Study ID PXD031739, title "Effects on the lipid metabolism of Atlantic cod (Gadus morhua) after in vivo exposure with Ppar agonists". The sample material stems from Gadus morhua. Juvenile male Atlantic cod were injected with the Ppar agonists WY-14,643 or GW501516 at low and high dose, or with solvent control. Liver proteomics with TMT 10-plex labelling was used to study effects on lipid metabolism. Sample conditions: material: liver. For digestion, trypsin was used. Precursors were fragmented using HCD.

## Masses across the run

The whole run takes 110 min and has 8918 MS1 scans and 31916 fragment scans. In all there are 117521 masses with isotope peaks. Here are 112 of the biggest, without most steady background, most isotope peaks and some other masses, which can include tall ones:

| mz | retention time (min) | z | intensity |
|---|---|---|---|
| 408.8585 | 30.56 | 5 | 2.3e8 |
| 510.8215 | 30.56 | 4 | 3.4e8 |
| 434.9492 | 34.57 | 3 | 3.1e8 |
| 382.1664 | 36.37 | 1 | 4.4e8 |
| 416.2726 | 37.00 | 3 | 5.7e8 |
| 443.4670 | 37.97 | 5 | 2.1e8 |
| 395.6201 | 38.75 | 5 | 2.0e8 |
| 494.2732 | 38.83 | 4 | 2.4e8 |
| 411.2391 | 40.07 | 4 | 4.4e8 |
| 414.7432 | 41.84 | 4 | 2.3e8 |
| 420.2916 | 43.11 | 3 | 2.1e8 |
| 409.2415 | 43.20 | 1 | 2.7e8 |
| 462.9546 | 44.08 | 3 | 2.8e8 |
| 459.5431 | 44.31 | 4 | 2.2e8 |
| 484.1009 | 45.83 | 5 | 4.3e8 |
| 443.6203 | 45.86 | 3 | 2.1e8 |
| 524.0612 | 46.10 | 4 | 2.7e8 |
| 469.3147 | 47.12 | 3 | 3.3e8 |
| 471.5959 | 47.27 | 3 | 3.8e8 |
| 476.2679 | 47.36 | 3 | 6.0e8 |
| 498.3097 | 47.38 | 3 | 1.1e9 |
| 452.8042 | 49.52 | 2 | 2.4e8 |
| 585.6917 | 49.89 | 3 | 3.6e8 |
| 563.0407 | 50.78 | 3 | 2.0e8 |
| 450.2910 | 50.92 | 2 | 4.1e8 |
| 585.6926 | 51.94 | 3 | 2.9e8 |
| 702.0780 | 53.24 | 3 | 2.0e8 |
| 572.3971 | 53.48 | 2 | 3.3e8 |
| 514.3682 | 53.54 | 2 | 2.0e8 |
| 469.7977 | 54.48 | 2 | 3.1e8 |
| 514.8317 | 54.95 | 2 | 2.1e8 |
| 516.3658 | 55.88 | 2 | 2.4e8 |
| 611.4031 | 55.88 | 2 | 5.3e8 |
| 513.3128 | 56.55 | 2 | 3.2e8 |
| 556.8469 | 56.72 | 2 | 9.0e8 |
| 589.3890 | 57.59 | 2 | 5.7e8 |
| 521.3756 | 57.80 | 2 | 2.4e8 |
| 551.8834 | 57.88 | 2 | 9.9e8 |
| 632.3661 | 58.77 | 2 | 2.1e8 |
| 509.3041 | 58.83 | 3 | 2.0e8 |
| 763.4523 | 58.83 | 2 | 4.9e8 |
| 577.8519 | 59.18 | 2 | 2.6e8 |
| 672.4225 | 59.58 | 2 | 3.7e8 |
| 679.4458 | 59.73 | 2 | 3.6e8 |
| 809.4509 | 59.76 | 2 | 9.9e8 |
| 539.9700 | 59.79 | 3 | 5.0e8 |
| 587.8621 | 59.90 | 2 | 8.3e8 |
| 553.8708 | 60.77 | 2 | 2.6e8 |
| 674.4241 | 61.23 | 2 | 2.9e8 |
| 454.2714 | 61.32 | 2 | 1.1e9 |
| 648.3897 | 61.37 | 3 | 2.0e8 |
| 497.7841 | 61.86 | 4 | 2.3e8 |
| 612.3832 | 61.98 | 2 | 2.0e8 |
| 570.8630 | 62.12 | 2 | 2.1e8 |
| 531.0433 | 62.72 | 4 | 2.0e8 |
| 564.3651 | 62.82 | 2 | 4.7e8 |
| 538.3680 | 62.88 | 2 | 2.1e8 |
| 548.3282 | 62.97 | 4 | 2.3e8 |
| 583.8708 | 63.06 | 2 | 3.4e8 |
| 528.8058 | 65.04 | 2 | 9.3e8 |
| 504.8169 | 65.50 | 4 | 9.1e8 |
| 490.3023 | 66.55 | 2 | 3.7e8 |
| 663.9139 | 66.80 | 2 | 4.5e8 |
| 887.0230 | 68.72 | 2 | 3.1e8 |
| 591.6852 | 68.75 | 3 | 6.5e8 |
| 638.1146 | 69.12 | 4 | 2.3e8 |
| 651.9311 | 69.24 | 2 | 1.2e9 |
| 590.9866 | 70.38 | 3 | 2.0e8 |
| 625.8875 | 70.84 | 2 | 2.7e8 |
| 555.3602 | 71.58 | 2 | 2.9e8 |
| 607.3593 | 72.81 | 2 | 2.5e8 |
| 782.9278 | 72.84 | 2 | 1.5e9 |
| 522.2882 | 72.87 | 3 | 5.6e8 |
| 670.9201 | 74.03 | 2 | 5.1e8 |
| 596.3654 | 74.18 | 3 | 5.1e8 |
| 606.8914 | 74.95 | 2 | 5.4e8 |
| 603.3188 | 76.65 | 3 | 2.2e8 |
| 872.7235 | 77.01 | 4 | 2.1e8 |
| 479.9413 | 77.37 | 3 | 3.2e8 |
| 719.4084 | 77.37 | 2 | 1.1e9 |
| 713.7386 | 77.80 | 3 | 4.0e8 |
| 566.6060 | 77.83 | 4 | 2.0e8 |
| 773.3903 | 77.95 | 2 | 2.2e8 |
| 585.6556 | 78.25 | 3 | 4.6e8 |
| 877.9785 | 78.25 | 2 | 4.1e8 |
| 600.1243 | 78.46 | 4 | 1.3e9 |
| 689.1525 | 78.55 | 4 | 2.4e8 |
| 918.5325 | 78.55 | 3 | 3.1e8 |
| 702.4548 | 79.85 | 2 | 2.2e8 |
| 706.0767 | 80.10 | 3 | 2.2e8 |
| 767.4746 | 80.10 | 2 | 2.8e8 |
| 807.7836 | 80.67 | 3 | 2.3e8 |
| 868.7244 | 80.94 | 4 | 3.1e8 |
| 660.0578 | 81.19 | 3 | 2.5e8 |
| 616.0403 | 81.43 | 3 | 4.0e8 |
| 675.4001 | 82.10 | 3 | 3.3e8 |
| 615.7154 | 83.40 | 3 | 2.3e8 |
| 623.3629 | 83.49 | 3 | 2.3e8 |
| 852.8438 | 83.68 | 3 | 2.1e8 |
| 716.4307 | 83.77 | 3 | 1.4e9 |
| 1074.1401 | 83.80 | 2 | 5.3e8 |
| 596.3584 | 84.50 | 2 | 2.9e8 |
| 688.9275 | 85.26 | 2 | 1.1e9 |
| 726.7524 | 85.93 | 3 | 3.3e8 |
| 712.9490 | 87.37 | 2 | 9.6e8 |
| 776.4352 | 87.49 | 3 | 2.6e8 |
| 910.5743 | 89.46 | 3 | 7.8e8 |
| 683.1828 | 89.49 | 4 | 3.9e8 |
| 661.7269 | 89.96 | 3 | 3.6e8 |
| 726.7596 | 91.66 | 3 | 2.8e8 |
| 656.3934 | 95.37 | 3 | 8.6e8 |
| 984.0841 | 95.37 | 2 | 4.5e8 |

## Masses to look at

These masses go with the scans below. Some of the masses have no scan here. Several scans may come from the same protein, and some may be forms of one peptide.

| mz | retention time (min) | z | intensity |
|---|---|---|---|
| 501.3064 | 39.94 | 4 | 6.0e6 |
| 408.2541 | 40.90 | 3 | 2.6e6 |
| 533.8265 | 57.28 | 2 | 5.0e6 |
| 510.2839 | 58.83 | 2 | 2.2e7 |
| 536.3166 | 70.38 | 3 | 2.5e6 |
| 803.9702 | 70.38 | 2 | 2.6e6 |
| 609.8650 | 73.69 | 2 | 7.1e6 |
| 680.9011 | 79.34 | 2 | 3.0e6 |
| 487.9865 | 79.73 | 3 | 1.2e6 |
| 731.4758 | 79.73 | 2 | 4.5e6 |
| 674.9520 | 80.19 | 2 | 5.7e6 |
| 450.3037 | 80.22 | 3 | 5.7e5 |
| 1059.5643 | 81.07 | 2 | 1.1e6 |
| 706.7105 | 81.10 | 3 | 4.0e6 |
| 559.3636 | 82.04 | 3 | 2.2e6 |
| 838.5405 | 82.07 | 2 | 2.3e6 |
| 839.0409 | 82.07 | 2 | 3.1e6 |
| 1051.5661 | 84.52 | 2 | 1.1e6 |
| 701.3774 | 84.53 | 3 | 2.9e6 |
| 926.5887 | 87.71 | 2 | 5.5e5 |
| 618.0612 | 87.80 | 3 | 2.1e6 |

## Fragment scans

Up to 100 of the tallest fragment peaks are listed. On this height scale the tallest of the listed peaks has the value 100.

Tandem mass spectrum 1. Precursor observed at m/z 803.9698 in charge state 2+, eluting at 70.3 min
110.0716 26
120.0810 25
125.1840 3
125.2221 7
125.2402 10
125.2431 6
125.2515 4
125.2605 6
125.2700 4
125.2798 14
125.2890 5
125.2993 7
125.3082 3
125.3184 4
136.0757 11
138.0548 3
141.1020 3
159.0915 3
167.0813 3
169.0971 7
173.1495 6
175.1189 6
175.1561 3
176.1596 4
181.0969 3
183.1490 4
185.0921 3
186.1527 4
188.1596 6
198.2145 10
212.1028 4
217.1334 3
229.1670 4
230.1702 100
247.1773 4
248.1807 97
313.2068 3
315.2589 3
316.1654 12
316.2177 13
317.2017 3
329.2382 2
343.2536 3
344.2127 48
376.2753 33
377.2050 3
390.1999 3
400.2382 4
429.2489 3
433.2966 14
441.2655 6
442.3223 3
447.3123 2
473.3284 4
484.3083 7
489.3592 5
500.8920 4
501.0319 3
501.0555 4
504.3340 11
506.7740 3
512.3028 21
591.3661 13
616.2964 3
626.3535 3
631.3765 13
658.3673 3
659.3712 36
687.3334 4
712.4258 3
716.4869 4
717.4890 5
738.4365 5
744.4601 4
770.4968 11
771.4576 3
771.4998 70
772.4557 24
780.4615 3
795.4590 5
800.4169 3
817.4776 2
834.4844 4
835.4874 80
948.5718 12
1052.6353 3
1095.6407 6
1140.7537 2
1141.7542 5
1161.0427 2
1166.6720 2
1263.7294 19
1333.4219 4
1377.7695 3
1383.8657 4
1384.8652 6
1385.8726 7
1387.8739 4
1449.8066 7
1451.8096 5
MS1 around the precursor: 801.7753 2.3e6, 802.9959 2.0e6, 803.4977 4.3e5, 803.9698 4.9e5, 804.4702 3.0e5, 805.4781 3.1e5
Best match: [+229.1629]-NPAFLPFSAGK[+229.1629]
Match confidence: very high
Annotated peaks:
y1 376.2753
y2 433.2966
y3 504.3340
y4 591.3661
y5 738.4365
y6 835.4874
y7 948.5718
y8 1095.6407
y9 1166.6720
y10 1263.7294
b1 344.2127
b2 441.2655
b3 512.3028
b4 659.3712
b5 772.4557
y6-H2O 817.4776
a1 316.2177
a3 484.3083
a4 631.3765
a5 744.4601
precursor-NH3^2 795.4590
internal-PAF 316.1654
internal-PAFL 429.2489
immonium F 120.0810
whole tag 230.1702

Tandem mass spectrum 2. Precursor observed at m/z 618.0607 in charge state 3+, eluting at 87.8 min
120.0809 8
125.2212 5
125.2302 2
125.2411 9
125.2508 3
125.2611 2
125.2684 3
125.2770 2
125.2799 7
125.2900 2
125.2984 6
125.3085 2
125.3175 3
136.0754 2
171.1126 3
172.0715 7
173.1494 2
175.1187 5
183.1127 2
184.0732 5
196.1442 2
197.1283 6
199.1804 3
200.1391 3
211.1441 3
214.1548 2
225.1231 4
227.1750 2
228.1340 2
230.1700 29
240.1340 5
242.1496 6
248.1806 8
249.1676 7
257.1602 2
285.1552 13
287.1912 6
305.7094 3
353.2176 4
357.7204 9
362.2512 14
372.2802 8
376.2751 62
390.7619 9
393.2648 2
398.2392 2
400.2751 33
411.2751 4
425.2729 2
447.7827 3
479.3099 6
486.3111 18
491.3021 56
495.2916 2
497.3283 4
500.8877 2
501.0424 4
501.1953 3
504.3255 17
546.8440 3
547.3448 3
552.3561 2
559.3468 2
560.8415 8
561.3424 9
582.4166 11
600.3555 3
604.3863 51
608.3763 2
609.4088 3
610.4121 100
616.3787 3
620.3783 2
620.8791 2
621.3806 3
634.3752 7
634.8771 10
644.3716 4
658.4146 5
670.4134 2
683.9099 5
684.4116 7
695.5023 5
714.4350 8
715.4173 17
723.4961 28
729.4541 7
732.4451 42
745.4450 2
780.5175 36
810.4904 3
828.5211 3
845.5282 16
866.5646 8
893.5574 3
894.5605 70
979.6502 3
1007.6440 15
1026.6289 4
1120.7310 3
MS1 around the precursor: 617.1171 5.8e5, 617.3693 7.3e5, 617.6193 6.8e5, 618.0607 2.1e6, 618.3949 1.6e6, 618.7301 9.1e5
Best match: [+229.1629]-GLPLLGNLLQLDK[+229.1629]
Match confidence: very high
Annotated peaks:
y1 376.2751
y2 491.3021
y3 604.3863
y4 732.4451
y5 845.5282
b1 287.1912
b2 400.2751
b3 497.3283
b4 610.4121
b5 723.4961
b6 780.5175
b7 894.5605
b8 1007.6440
b9 1120.7310
y4-H2O 714.4350
y4-NH3 715.4173
y4-H2O^2 357.7204
a2 372.2802
a4 582.4166
a5 695.5023
a7 866.5646
a8 979.6502
internal-LG 171.1126
internal-GN 172.0715
internal-LL-CO 199.1804
internal-NL-CO 200.1391
internal-LP 211.1441
internal-LQ-CO 214.1548
internal-LL 227.1750
internal-NL 228.1340
internal-LQ 242.1496
internal-LGN 285.1552
internal-LLGN 398.2392
internal-PLLGN 495.2916
internal-PLLGNL 608.3763
whole tag 230.1700

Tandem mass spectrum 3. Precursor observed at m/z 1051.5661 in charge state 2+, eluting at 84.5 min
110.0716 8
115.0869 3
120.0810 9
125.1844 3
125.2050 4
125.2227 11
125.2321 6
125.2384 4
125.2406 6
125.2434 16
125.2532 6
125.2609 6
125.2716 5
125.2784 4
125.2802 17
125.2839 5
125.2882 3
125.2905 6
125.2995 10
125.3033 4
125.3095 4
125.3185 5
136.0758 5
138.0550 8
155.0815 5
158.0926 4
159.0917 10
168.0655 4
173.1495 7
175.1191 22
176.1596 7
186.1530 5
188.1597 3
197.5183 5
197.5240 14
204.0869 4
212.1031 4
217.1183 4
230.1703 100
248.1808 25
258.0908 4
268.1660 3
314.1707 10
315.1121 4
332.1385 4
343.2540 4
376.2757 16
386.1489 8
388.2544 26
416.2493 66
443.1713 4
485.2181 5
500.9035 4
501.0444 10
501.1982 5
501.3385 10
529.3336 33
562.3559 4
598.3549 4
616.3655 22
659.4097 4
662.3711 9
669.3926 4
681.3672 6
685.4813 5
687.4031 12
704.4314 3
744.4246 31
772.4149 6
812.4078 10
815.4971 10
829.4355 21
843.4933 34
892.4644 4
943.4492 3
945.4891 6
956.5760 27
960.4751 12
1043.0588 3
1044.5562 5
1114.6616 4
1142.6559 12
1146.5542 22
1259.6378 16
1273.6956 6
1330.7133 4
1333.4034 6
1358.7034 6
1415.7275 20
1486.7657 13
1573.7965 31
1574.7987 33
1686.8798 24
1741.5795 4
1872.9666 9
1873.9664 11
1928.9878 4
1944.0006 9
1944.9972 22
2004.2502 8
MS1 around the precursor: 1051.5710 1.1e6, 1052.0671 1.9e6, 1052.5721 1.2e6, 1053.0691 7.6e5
Best match: [+229.1629]-WISAGVIWMGPC[+57.0215]QVIR
Match confidence: very high
Annotated peaks:
y1 175.1191
y6 772.4149
y7 829.4355
y8 960.4751
y9 1146.5542
y10 1259.6378
y11 1358.7034
y12 1415.7275
y13 1486.7657
y14 1573.7965
y15 1686.8798
b1 416.2493
b2 529.3336
b3 616.3655
b4 687.4031
b5 744.4246
b6 843.4933
b7 956.5760
b8 1142.6559
b9 1273.6956
b10 1330.7133
y1-NH3 158.0926
y7-NH3 812.4078
y8-NH3 943.4492
b3-H2O 598.3549
b4-H2O 669.3926
a1 388.2544
a2 501.3385
a4 659.4097
a6 815.4971
a8 1114.6616
precursor-NH3^2 1043.0588
internal-GP 155.0815
internal-PC[+57.0215] 258.0908
internal-GPC[+57.0215] 315.1121
internal-PC[+57.0215]Q 386.1489
internal-GPC[+57.0215]Q 443.1713
internal-PC[+57.0215]QV 485.2181
immonium W 159.0917
whole tag 230.1703
y14 isotope 1574.7987

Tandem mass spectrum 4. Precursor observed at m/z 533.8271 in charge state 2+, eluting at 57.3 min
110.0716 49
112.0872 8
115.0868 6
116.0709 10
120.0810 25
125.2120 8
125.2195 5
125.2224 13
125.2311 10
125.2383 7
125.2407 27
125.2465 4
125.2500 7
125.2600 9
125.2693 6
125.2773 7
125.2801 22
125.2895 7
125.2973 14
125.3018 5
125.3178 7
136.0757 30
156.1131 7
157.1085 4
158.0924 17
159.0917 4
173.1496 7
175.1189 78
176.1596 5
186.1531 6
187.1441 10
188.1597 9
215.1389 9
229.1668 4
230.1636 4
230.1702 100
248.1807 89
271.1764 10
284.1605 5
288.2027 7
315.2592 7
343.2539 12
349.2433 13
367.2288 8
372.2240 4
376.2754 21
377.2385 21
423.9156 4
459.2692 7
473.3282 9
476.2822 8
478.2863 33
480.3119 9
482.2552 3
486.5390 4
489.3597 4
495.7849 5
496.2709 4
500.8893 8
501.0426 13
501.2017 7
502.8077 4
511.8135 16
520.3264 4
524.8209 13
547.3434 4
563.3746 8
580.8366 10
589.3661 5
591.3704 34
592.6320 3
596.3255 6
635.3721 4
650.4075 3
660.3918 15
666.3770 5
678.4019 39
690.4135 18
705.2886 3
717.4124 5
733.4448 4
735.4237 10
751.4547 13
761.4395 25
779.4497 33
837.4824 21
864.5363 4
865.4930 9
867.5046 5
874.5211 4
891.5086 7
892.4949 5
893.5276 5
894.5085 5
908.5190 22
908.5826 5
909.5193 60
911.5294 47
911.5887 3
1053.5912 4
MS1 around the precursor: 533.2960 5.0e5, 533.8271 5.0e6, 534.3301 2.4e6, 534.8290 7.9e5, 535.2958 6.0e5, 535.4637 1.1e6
Best match: [+229.1629]-FTLSTLR
Match confidence: very high
Annotated peaks:
y1 175.1189
y2 288.2027
y4 476.2822
y5 589.3661
y6 690.4135
b1 377.2385
b2 478.2863
b3 591.3704
b4 678.4019
b5 779.4497
y1-H2O 157.1085
y1-NH3 158.0924
y2-NH3 271.1764
y3-NH3 372.2240
b4-H2O 660.3918
b5-H2O 761.4395
b6-H2O 874.5211
a1 349.2433
a3 563.3746
a4 650.4075
a5 751.4547
precursor-H2O^2 524.8209
immonium R-NH3 112.0872
immonium F 120.0810
whole tag 230.1702

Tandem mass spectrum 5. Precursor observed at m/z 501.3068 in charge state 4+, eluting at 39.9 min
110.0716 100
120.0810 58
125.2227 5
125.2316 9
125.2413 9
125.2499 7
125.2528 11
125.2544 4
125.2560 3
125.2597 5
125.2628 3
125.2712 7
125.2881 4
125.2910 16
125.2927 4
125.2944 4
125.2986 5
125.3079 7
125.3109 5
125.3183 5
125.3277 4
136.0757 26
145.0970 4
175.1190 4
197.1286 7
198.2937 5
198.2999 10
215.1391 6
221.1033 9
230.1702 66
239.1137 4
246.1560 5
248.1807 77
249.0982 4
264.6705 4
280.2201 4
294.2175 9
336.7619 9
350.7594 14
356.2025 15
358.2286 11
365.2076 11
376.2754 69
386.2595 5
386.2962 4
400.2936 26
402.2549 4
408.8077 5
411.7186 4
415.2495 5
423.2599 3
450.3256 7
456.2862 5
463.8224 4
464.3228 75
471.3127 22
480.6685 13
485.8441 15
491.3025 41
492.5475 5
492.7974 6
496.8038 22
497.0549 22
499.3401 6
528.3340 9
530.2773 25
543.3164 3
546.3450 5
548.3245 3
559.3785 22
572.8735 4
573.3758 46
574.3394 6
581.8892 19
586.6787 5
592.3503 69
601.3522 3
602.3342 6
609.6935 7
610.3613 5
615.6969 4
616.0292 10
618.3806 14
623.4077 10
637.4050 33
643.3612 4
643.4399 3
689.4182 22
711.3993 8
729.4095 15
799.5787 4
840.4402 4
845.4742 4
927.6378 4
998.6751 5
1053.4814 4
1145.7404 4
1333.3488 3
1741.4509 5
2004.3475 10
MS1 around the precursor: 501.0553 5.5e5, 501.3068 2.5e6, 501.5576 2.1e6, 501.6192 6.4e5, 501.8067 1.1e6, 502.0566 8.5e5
Best match: not identified

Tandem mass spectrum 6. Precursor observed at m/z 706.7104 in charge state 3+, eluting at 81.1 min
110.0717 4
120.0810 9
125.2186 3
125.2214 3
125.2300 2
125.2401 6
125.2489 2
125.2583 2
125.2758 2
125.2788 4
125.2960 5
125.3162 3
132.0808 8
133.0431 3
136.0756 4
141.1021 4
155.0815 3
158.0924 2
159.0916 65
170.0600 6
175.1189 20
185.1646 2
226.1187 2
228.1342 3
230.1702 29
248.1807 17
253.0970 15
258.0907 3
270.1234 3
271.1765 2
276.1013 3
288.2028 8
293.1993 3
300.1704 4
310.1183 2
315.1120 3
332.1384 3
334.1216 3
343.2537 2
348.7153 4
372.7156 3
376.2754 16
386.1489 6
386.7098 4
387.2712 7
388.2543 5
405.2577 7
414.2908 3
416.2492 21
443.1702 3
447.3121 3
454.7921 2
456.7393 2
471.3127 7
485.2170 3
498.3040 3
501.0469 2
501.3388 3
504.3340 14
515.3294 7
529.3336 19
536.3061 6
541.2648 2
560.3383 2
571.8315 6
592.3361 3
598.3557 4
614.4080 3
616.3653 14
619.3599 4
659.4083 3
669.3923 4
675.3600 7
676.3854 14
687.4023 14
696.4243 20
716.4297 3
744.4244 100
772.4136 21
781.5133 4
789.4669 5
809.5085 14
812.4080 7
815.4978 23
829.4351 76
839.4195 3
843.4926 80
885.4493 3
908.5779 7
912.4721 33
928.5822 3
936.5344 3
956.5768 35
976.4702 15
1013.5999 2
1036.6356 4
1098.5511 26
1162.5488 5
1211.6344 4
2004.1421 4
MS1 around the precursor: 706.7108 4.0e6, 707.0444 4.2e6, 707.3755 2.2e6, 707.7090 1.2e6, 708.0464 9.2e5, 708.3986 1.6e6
Compared with scan 3, this peptide measures about 15.99 Da heavier. The peaks in common include scan 3's b3, b4, b5, b6, b7, y1, y6 and y7. Moved by the same mass: scan 3's y8 to 976.4702, y9 to 1162.5488.
Best match: [+229.1629]-WISAGVIWM[+15.9949]GPC[+57.0215]QVIR
Match confidence: very high
Annotated peaks:
y1 175.1189
y2 288.2028
y3 387.2712
y4 515.3294
y5 675.3600
y6 772.4136
y6^2 386.7098
y7 829.4351
y8 976.4702
y9 1162.5488
b1 416.2492
b2 529.3336
b3 616.3653
b4 687.4023
b5 744.4244
b6 843.4926
b7 956.5768
y1-NH3 158.0924
y2-NH3 271.1765
y4-NH3 498.3040
y7-NH3 812.4080
y8-CH4SO 912.4721
y9-CH4SO 1098.5511
y10-CH4SO 1211.6344
b3-H2O 598.3557
b4-H2O 669.3923
a1 388.2543
a2 501.3388
a4 659.4083
a5 716.4297
a6 815.4978
a7 928.5822
internal-GP 155.0815
internal-QV 228.1342
internal-PC[+57.0215] 258.0907
internal-IW 300.1704
internal-GPC[+57.0215] 315.1120
internal-WM[+15.9949] 334.1216
internal-PC[+57.0215]Q 386.1489
internal-GPC[+57.0215]Q 443.1702
internal-PC[+57.0215]QV 485.2170
immonium C(cam) 133.0431
immonium W 159.0916
whole tag 230.1702

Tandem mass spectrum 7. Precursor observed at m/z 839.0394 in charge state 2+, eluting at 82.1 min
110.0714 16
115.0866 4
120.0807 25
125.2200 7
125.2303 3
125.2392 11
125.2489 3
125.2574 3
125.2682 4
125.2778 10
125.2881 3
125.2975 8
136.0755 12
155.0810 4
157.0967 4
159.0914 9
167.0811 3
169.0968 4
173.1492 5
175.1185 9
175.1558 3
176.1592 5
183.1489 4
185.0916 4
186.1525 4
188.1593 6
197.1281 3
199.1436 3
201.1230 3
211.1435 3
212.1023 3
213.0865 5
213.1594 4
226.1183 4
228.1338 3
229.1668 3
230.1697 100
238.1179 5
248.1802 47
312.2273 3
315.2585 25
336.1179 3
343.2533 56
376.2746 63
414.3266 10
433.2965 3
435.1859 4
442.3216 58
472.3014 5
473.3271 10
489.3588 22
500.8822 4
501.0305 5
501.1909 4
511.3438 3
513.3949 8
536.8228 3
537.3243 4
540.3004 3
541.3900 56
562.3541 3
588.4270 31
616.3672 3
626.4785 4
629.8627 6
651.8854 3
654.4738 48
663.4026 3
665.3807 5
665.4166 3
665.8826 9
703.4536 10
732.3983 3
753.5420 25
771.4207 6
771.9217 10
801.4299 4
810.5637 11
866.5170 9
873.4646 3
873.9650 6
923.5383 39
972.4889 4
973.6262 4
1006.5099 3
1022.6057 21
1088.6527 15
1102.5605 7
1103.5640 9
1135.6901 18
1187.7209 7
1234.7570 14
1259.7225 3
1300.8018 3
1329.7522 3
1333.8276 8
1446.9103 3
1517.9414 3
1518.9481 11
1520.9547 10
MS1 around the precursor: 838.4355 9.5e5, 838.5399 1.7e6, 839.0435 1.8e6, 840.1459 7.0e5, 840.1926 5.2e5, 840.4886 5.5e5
Best match: [+229.1629]-LVVLVGYDVIK[+229.1629] with an M+1 precursor
Match confidence: very high
Annotated peaks:
y1 376.2746
y2 489.3588
y3 588.4270
y4 703.4536
y5 866.5170
y6 923.5383
y7 1022.6057
y8 1135.6901
y9 1234.7570
y10 1333.8276
b1 343.2533
b2 442.3216
b3 541.3900
b4 654.4738
b5 753.5420
b6 810.5637
b7 973.6262
b8 1088.6527
b9 1187.7209
b10 1300.8018
a1 315.2585
a2 414.3266
a3 513.3949
a4 626.4785
internal-VG 157.0967
internal-VV 199.1436
internal-VL 213.1594
internal-VVL 312.2273
internal-GYD 336.1179
internal-VGYD 435.1859
immonium Y 136.0755
whole tag 230.1697

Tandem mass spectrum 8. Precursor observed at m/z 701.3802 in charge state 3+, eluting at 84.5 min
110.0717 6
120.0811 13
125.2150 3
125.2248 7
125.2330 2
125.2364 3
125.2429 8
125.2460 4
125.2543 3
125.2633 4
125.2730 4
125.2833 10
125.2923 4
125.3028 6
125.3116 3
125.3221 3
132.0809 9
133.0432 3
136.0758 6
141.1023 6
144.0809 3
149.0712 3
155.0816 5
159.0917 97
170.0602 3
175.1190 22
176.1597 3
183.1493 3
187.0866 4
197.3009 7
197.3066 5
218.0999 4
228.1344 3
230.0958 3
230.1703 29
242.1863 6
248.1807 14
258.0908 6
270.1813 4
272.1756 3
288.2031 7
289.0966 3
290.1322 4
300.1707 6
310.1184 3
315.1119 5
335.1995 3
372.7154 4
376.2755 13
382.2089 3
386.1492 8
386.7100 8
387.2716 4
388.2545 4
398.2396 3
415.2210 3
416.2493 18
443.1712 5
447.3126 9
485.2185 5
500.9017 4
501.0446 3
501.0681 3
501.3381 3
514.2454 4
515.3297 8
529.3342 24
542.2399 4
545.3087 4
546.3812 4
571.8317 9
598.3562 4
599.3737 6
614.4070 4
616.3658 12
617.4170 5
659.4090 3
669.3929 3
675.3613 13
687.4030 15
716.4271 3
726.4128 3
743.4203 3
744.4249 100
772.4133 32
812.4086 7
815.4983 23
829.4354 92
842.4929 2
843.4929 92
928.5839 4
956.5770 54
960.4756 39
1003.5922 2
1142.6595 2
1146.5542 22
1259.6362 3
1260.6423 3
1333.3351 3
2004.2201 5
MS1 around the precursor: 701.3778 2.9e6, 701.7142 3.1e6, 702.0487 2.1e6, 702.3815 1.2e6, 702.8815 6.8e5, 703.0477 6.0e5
Same neutral mass as scan 3, at another charge and at about the same time. Shared peaks include that scan's b7, b8, y1, y6, y7, y8, y9 and y10.
Best match: [+229.1629]-WISAGVIWMGPC[+57.0215]QVIR
Match confidence: very high
Annotated peaks:
y1 175.1190
y2 288.2031
y3 387.2716
y4 515.3297
y5 675.3613
y6 772.4133
y6^2 386.7100
y7 829.4354
y7^2 415.2210
y8 960.4756
y9 1146.5542
y10 1259.6362
b1 416.2493
b2 529.3342
b3 616.3658
b4 687.4030
b5 744.4249
b6 843.4929
b7 956.5770
b8 1142.6595
y7-NH3 812.4086
b3-H2O 598.3562
b4-H2O 669.3929
b5-H2O 726.4128
a1 388.2545
a2 501.3381
a4 659.4090
a5 716.4271
a6 815.4983
a7 928.5839
internal-GP 155.0816
internal-QV 228.1344
internal-PC[+57.0215]-CO 230.0958
internal-PC[+57.0215] 258.0908
internal-GVI 270.1813
internal-IW-CO 272.1756
internal-C[+57.0215]Q 289.0966
internal-IW 300.1707
internal-GPC[+57.0215] 315.1119
internal-PC[+57.0215]Q 386.1492
internal-GPC[+57.0215]Q 443.1712
internal-PC[+57.0215]QV 485.2185
immonium C(cam) 133.0432
immonium W 159.0917
whole tag 230.1703
y10 isotope 1260.6423

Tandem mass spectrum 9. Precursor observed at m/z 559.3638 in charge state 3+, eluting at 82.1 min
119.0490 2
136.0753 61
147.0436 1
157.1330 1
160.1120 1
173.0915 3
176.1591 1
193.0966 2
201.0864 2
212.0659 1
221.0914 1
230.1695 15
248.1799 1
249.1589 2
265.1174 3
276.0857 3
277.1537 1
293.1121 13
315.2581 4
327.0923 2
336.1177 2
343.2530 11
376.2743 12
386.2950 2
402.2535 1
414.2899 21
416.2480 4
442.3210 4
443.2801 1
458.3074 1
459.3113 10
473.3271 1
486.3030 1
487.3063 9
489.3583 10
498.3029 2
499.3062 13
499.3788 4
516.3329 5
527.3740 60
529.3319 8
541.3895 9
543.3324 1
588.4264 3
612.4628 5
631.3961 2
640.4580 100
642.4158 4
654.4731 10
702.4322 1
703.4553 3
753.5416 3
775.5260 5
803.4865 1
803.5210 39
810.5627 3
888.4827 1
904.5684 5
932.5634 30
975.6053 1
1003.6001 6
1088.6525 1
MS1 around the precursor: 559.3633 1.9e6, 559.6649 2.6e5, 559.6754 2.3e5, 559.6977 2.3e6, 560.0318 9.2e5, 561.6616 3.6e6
Best match: [+229.1629]-LVVLVGYDVIK[+229.1629]
Match confidence: very high
Annotated peaks:
y1 376.2743
y2 489.3583
y3 588.4264
y4 703.4553
b1 343.2530
b2 442.3210
b3 541.3895
b4 654.4731
b5 753.5416
b6 810.5627
b8 1088.6525
a1 315.2581
internal-GYD 336.1177
immonium Y 136.0753
whole tag 230.1695

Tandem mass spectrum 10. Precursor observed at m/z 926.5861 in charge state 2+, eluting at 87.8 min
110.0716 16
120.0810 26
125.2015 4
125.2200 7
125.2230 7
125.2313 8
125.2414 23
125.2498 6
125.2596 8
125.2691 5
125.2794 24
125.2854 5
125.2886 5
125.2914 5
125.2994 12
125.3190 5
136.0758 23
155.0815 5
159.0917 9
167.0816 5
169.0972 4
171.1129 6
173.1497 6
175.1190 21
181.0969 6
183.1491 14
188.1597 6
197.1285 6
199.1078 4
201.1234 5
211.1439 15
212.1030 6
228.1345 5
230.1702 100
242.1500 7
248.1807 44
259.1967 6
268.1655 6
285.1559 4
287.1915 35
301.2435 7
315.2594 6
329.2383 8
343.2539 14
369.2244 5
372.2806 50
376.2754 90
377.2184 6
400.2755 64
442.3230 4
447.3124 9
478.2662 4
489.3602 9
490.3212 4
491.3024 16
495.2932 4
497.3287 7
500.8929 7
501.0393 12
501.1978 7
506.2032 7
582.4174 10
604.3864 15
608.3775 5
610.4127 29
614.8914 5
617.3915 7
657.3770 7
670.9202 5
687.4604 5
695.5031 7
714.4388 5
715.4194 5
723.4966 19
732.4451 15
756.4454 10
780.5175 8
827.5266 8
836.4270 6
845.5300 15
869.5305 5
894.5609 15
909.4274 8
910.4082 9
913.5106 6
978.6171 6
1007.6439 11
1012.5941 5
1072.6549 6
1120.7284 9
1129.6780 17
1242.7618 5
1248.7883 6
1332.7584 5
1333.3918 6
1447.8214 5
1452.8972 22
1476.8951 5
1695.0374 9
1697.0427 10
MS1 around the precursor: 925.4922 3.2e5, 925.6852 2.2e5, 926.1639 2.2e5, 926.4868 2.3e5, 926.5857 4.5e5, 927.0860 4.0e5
The same neutral mass as scan 2, in a different charge state and at about the same time. The peaks in common include scan 2's b7, b8, b9, y1, y2, y3, y4 and y5.
Best match: [+229.1629]-GLPLLGNLLQLDK[+229.1629]
Match confidence: very high
Annotated peaks:
y1 376.2754
y2 491.3024
y3 604.3864
y4 732.4451
y5 845.5300
y7 1072.6549
y8 1129.6780
y9 1242.7618
y11 1452.8972
b1 287.1915
b2 400.2755
b3 497.3287
b4 610.4127
b5 723.4966
b6 780.5175
b7 894.5609
b8 1007.6439
b9 1120.7284
b10 1248.7883
b12 1476.8951
y4-H2O 714.4388
y4-NH3 715.4194
a1 259.1967
a2 372.2806
a4 582.4174
a5 695.5031
internal-LGN 285.1559
internal-PLLGN 495.2932
internal-PLLGNL 608.3775
whole tag 230.1702

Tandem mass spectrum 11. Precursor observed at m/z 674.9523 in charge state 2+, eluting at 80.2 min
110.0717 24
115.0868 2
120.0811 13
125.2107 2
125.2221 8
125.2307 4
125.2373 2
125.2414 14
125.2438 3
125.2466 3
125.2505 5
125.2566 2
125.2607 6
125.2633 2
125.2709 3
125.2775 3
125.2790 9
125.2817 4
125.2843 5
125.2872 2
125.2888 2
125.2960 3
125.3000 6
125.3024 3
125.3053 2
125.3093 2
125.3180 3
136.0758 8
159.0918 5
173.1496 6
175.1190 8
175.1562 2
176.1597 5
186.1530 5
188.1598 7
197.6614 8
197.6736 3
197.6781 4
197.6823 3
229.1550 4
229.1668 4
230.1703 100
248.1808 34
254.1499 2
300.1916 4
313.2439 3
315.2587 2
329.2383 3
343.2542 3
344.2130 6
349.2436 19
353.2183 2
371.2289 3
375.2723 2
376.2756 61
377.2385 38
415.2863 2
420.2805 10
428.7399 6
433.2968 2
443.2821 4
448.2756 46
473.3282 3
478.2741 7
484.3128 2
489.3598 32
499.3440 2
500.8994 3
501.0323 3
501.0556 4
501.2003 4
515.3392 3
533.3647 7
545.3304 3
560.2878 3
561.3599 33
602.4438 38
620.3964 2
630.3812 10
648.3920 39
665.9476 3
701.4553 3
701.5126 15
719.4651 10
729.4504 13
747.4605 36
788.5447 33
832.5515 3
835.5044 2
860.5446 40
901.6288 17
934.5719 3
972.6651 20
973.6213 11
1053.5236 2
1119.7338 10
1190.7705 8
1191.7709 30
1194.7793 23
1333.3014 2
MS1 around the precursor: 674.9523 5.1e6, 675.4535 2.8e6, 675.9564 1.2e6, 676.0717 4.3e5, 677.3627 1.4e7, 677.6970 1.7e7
Best match: [+229.1629]-FALSVLIK[+229.1629]
Match confidence: very high
Annotated peaks:
y1 376.2756
y2 489.3598
y3 602.4438
y4 701.5126
y5 788.5447
y6 901.6288
y7 972.6651
b1 377.2385
b2 448.2756
b3 561.3599
b4 648.3920
b5 747.4605
b6 860.5446
b7 973.6213
b4-H2O 630.3812
b5-H2O 729.4504
a1 349.2436
a2 420.2805
a3 533.3647
a4 620.3964
a5 719.4651
a6 832.5515
precursor-H2O^2 665.9476
internal-LSV 300.1916
internal-ALSV 371.2289
immonium F 120.0811
whole tag 230.1703

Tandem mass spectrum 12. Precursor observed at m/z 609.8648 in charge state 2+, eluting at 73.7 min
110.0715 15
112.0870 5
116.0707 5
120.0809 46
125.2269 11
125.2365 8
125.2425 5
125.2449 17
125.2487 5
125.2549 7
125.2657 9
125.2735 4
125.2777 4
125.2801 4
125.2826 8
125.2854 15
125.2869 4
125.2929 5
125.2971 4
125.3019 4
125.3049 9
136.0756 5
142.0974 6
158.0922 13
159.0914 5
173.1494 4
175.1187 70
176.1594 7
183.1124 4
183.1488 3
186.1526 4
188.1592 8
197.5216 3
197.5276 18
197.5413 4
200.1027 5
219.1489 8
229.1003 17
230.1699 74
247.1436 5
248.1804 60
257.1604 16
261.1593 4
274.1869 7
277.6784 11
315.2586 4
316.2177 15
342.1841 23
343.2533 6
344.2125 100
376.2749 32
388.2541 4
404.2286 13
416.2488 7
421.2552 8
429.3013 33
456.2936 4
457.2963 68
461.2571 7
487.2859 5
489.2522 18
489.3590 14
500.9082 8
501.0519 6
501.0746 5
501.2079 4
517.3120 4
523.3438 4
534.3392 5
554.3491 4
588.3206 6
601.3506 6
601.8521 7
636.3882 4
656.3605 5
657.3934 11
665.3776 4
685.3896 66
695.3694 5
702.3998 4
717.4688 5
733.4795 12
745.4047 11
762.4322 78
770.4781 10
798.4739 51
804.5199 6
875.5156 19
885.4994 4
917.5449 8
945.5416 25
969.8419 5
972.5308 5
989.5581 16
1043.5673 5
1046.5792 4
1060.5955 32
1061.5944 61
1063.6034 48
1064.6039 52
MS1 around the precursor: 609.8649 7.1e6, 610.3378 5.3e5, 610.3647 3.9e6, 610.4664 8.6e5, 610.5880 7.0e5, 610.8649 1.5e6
Best match: [+229.1629]-NIPMLFVR
Match confidence: very high
Annotated peaks:
y1 175.1187
y2 274.1869
y3 421.2552
y4 534.3392
y5 665.3776
y6 762.4322
y7 875.5156
b1 344.2125
b2 457.2963
b3 554.3491
b4 685.3896
b5 798.4739
b6 945.5416
y1-NH3 158.0922
y2-NH3 257.1604
y3-NH3 404.2286
y4-NH3 517.3120
y6-NH3 745.4047
a1 316.2177
a2 429.3013
a4 657.3934
a5 770.4781
a6 917.5449
precursor-NH3^2 601.3506
internal-FV-CO 219.1489
internal-PM 229.1003
internal-FV 247.1436
internal-LF 261.1593
internal-IPM 342.1841
internal-PMLF 489.2522
internal-PMLFV 588.3206
immonium R-NH3 112.0870
immonium F 120.0809
whole tag 230.1699
precursor-NH3^2 isotope 601.8521

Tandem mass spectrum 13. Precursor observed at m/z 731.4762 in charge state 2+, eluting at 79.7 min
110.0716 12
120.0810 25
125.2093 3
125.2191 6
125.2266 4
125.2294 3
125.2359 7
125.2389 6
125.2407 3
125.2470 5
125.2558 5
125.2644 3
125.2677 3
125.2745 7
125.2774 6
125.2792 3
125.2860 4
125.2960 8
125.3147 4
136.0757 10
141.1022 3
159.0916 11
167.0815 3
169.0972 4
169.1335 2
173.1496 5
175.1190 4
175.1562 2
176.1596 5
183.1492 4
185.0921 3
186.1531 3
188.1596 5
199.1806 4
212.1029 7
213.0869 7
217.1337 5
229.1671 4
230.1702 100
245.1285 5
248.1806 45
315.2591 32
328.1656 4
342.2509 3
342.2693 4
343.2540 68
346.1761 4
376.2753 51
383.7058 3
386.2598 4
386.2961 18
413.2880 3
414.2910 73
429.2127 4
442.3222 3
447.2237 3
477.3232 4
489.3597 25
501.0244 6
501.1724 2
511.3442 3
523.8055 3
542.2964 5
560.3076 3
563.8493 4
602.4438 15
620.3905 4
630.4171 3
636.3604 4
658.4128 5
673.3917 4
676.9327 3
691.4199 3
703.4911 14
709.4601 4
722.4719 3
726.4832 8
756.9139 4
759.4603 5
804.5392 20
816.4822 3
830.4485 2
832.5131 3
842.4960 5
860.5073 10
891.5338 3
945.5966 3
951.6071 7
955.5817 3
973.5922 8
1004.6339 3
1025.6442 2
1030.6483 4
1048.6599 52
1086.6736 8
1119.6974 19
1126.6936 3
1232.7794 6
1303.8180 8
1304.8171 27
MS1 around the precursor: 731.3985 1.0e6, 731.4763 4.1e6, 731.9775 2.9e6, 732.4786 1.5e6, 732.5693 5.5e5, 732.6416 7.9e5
Best match: [+229.1629]-LAPFTTLLK[+229.1629]
Match confidence: very high
Annotated peaks:
y1 376.2753
y2 489.3597
y3 602.4438
y4 703.4911
y5 804.5392
y6 951.6071
y7 1048.6599
y8 1119.6974
b1 343.2540
b2 414.2910
b3 511.3442
b4 658.4128
b5 759.4603
b6 860.5073
b7 973.5922
b8 1086.6736
y7-H2O 1030.6483
b6-H2O 842.4960
b7-H2O 955.5817
a1 315.2591
a2 386.2961
a4 630.4171
a6 832.5131
a7 945.5966
precursor-H2O^2 722.4719
internal-AP-CO 141.1022
internal-AP 169.0972
internal-PF-CO 217.1337
internal-PF 245.1285
internal-PFT-H2O 328.1656
internal-PFT 346.1761
internal-PFTT 447.2237
internal-PFTTL 560.3076
internal-PFTTLL 673.3917
immonium F 120.0810
whole tag 230.1702

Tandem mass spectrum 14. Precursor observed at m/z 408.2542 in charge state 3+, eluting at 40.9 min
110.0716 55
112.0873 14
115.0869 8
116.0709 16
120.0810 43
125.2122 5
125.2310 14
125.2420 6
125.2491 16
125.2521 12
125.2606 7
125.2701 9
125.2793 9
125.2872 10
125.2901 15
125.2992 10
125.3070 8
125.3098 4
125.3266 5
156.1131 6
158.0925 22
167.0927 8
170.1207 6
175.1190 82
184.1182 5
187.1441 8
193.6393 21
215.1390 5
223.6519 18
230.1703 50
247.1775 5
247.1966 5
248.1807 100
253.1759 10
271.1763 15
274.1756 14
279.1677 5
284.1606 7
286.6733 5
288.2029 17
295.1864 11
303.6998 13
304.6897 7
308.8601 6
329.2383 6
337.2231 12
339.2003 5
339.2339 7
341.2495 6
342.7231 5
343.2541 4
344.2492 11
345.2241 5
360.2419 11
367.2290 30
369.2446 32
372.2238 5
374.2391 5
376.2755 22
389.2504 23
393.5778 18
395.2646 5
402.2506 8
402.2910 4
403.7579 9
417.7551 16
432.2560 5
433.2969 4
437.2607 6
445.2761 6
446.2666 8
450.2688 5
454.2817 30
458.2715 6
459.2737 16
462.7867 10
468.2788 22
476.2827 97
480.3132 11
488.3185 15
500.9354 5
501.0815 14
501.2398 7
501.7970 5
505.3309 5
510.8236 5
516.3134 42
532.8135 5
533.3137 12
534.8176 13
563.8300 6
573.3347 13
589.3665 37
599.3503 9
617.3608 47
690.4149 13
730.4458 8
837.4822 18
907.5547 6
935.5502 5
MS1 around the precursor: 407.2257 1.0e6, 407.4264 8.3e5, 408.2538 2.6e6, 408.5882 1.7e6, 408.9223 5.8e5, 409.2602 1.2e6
Against scan 4, the neutral mass is about 156.10 Da heavier. Recurring here: scan 4's y1, y2, y4, y5 and y6. Moved by the same mass: scan 4's b5 to 935.5502 (b6 here).
Best match: [+229.1629]-RFTLSTLR
Match confidence: very high
Annotated peaks:
y1 175.1190
y2 288.2029
y3 389.2504
y4 476.2827
y5 589.3665
y5^2 295.1864
y6 690.4149
y7 837.4822
b1^2 193.6393
b4^2 374.2391
b5^2 417.7551
b6 935.5502
b6^2 468.2788
y1-NH3 158.0925
y2-NH3 271.1763
y3-NH3 372.2238
y4-H2O 458.2715
y5-NH3^2 286.6733
b2-NH3 516.3134
b3-NH3 617.3608
b4-NH3 730.4458
b6-H2O^2 459.2737
a6 907.5547
precursor-H2O^3 402.2506
immonium R-NH3 112.0873
immonium F 120.0810
whole tag 230.1703

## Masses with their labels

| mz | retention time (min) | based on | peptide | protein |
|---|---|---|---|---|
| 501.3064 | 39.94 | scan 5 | not assigned | - |
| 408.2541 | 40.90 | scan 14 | [+229.1629]-RFTLSTLR | Cytochrome P450 (A0A8C4ZS37) |
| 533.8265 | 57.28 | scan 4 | [+229.1629]-FTLSTLR | Cytochrome P450 (A0A8C4ZS37) |
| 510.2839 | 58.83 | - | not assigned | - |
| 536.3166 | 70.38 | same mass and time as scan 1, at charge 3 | [+229.1629]-NPAFLPFSAGK[+229.1629] | Cytochrome P450 (A0A8C4ZS37) |
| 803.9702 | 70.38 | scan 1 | [+229.1629]-NPAFLPFSAGK[+229.1629] | Cytochrome P450 (A0A8C4ZS37) |
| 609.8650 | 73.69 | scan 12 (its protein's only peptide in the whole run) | [+229.1629]-NIPMLFVR | LSM3 (rests on one peptide) |
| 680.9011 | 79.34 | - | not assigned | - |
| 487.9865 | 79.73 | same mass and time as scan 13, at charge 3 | [+229.1629]-LAPFTTLLK[+229.1629] | Cytochrome P450 (A0A8C4ZS37) |
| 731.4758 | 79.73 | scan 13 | [+229.1629]-LAPFTTLLK[+229.1629] | Cytochrome P450 (A0A8C4ZS37) |
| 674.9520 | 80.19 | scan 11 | [+229.1629]-FALSVLIK[+229.1629] | Cytochrome P450 (A0A8C4ZS37) |
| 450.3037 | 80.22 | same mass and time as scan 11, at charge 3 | [+229.1629]-FALSVLIK[+229.1629] | Cytochrome P450 (A0A8C4ZS37) |
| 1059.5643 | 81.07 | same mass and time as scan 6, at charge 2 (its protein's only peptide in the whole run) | [+229.1629]-WISAGVIWM[+15.9949]GPC[+57.0215]QVIR | Sushi domain-containing protein (A0A8C5C9L1) (rests on one peptide) |
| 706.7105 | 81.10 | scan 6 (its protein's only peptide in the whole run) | [+229.1629]-WISAGVIWM[+15.9949]GPC[+57.0215]QVIR | Sushi domain-containing protein (A0A8C5C9L1) (rests on one peptide) |
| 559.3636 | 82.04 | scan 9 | [+229.1629]-LVVLVGYDVIK[+229.1629] | Cytochrome P450 (A0A8C4ZS37) |
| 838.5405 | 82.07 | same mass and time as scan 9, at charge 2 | [+229.1629]-LVVLVGYDVIK[+229.1629] | Cytochrome P450 (A0A8C4ZS37) |
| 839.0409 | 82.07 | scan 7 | [+229.1629]-LVVLVGYDVIK[+229.1629] with an M+1 precursor | Cytochrome P450 (A0A8C4ZS37) |
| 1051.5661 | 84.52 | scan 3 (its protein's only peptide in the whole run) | [+229.1629]-WISAGVIWMGPC[+57.0215]QVIR | Sushi domain-containing protein (A0A8C5C9L1) (rests on one peptide) |
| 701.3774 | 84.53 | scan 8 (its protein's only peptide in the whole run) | [+229.1629]-WISAGVIWMGPC[+57.0215]QVIR | Sushi domain-containing protein (A0A8C5C9L1) (rests on one peptide) |
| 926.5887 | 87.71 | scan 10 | [+229.1629]-GLPLLGNLLQLDK[+229.1629] | Cytochrome P450 (A0A8C4ZS37) |
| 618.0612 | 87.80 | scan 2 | [+229.1629]-GLPLLGNLLQLDK[+229.1629] | Cytochrome P450 (A0A8C4ZS37) |

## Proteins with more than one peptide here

- Scans 1, 2, 4, 7, 9, 10, 11, 13 and 14: 7 peptides of Cytochrome P450 (A0A8C4ZS37). These scans cover residues 36-57, 75-85, 160-167, 343-350 and 457-467 of its 527 residues.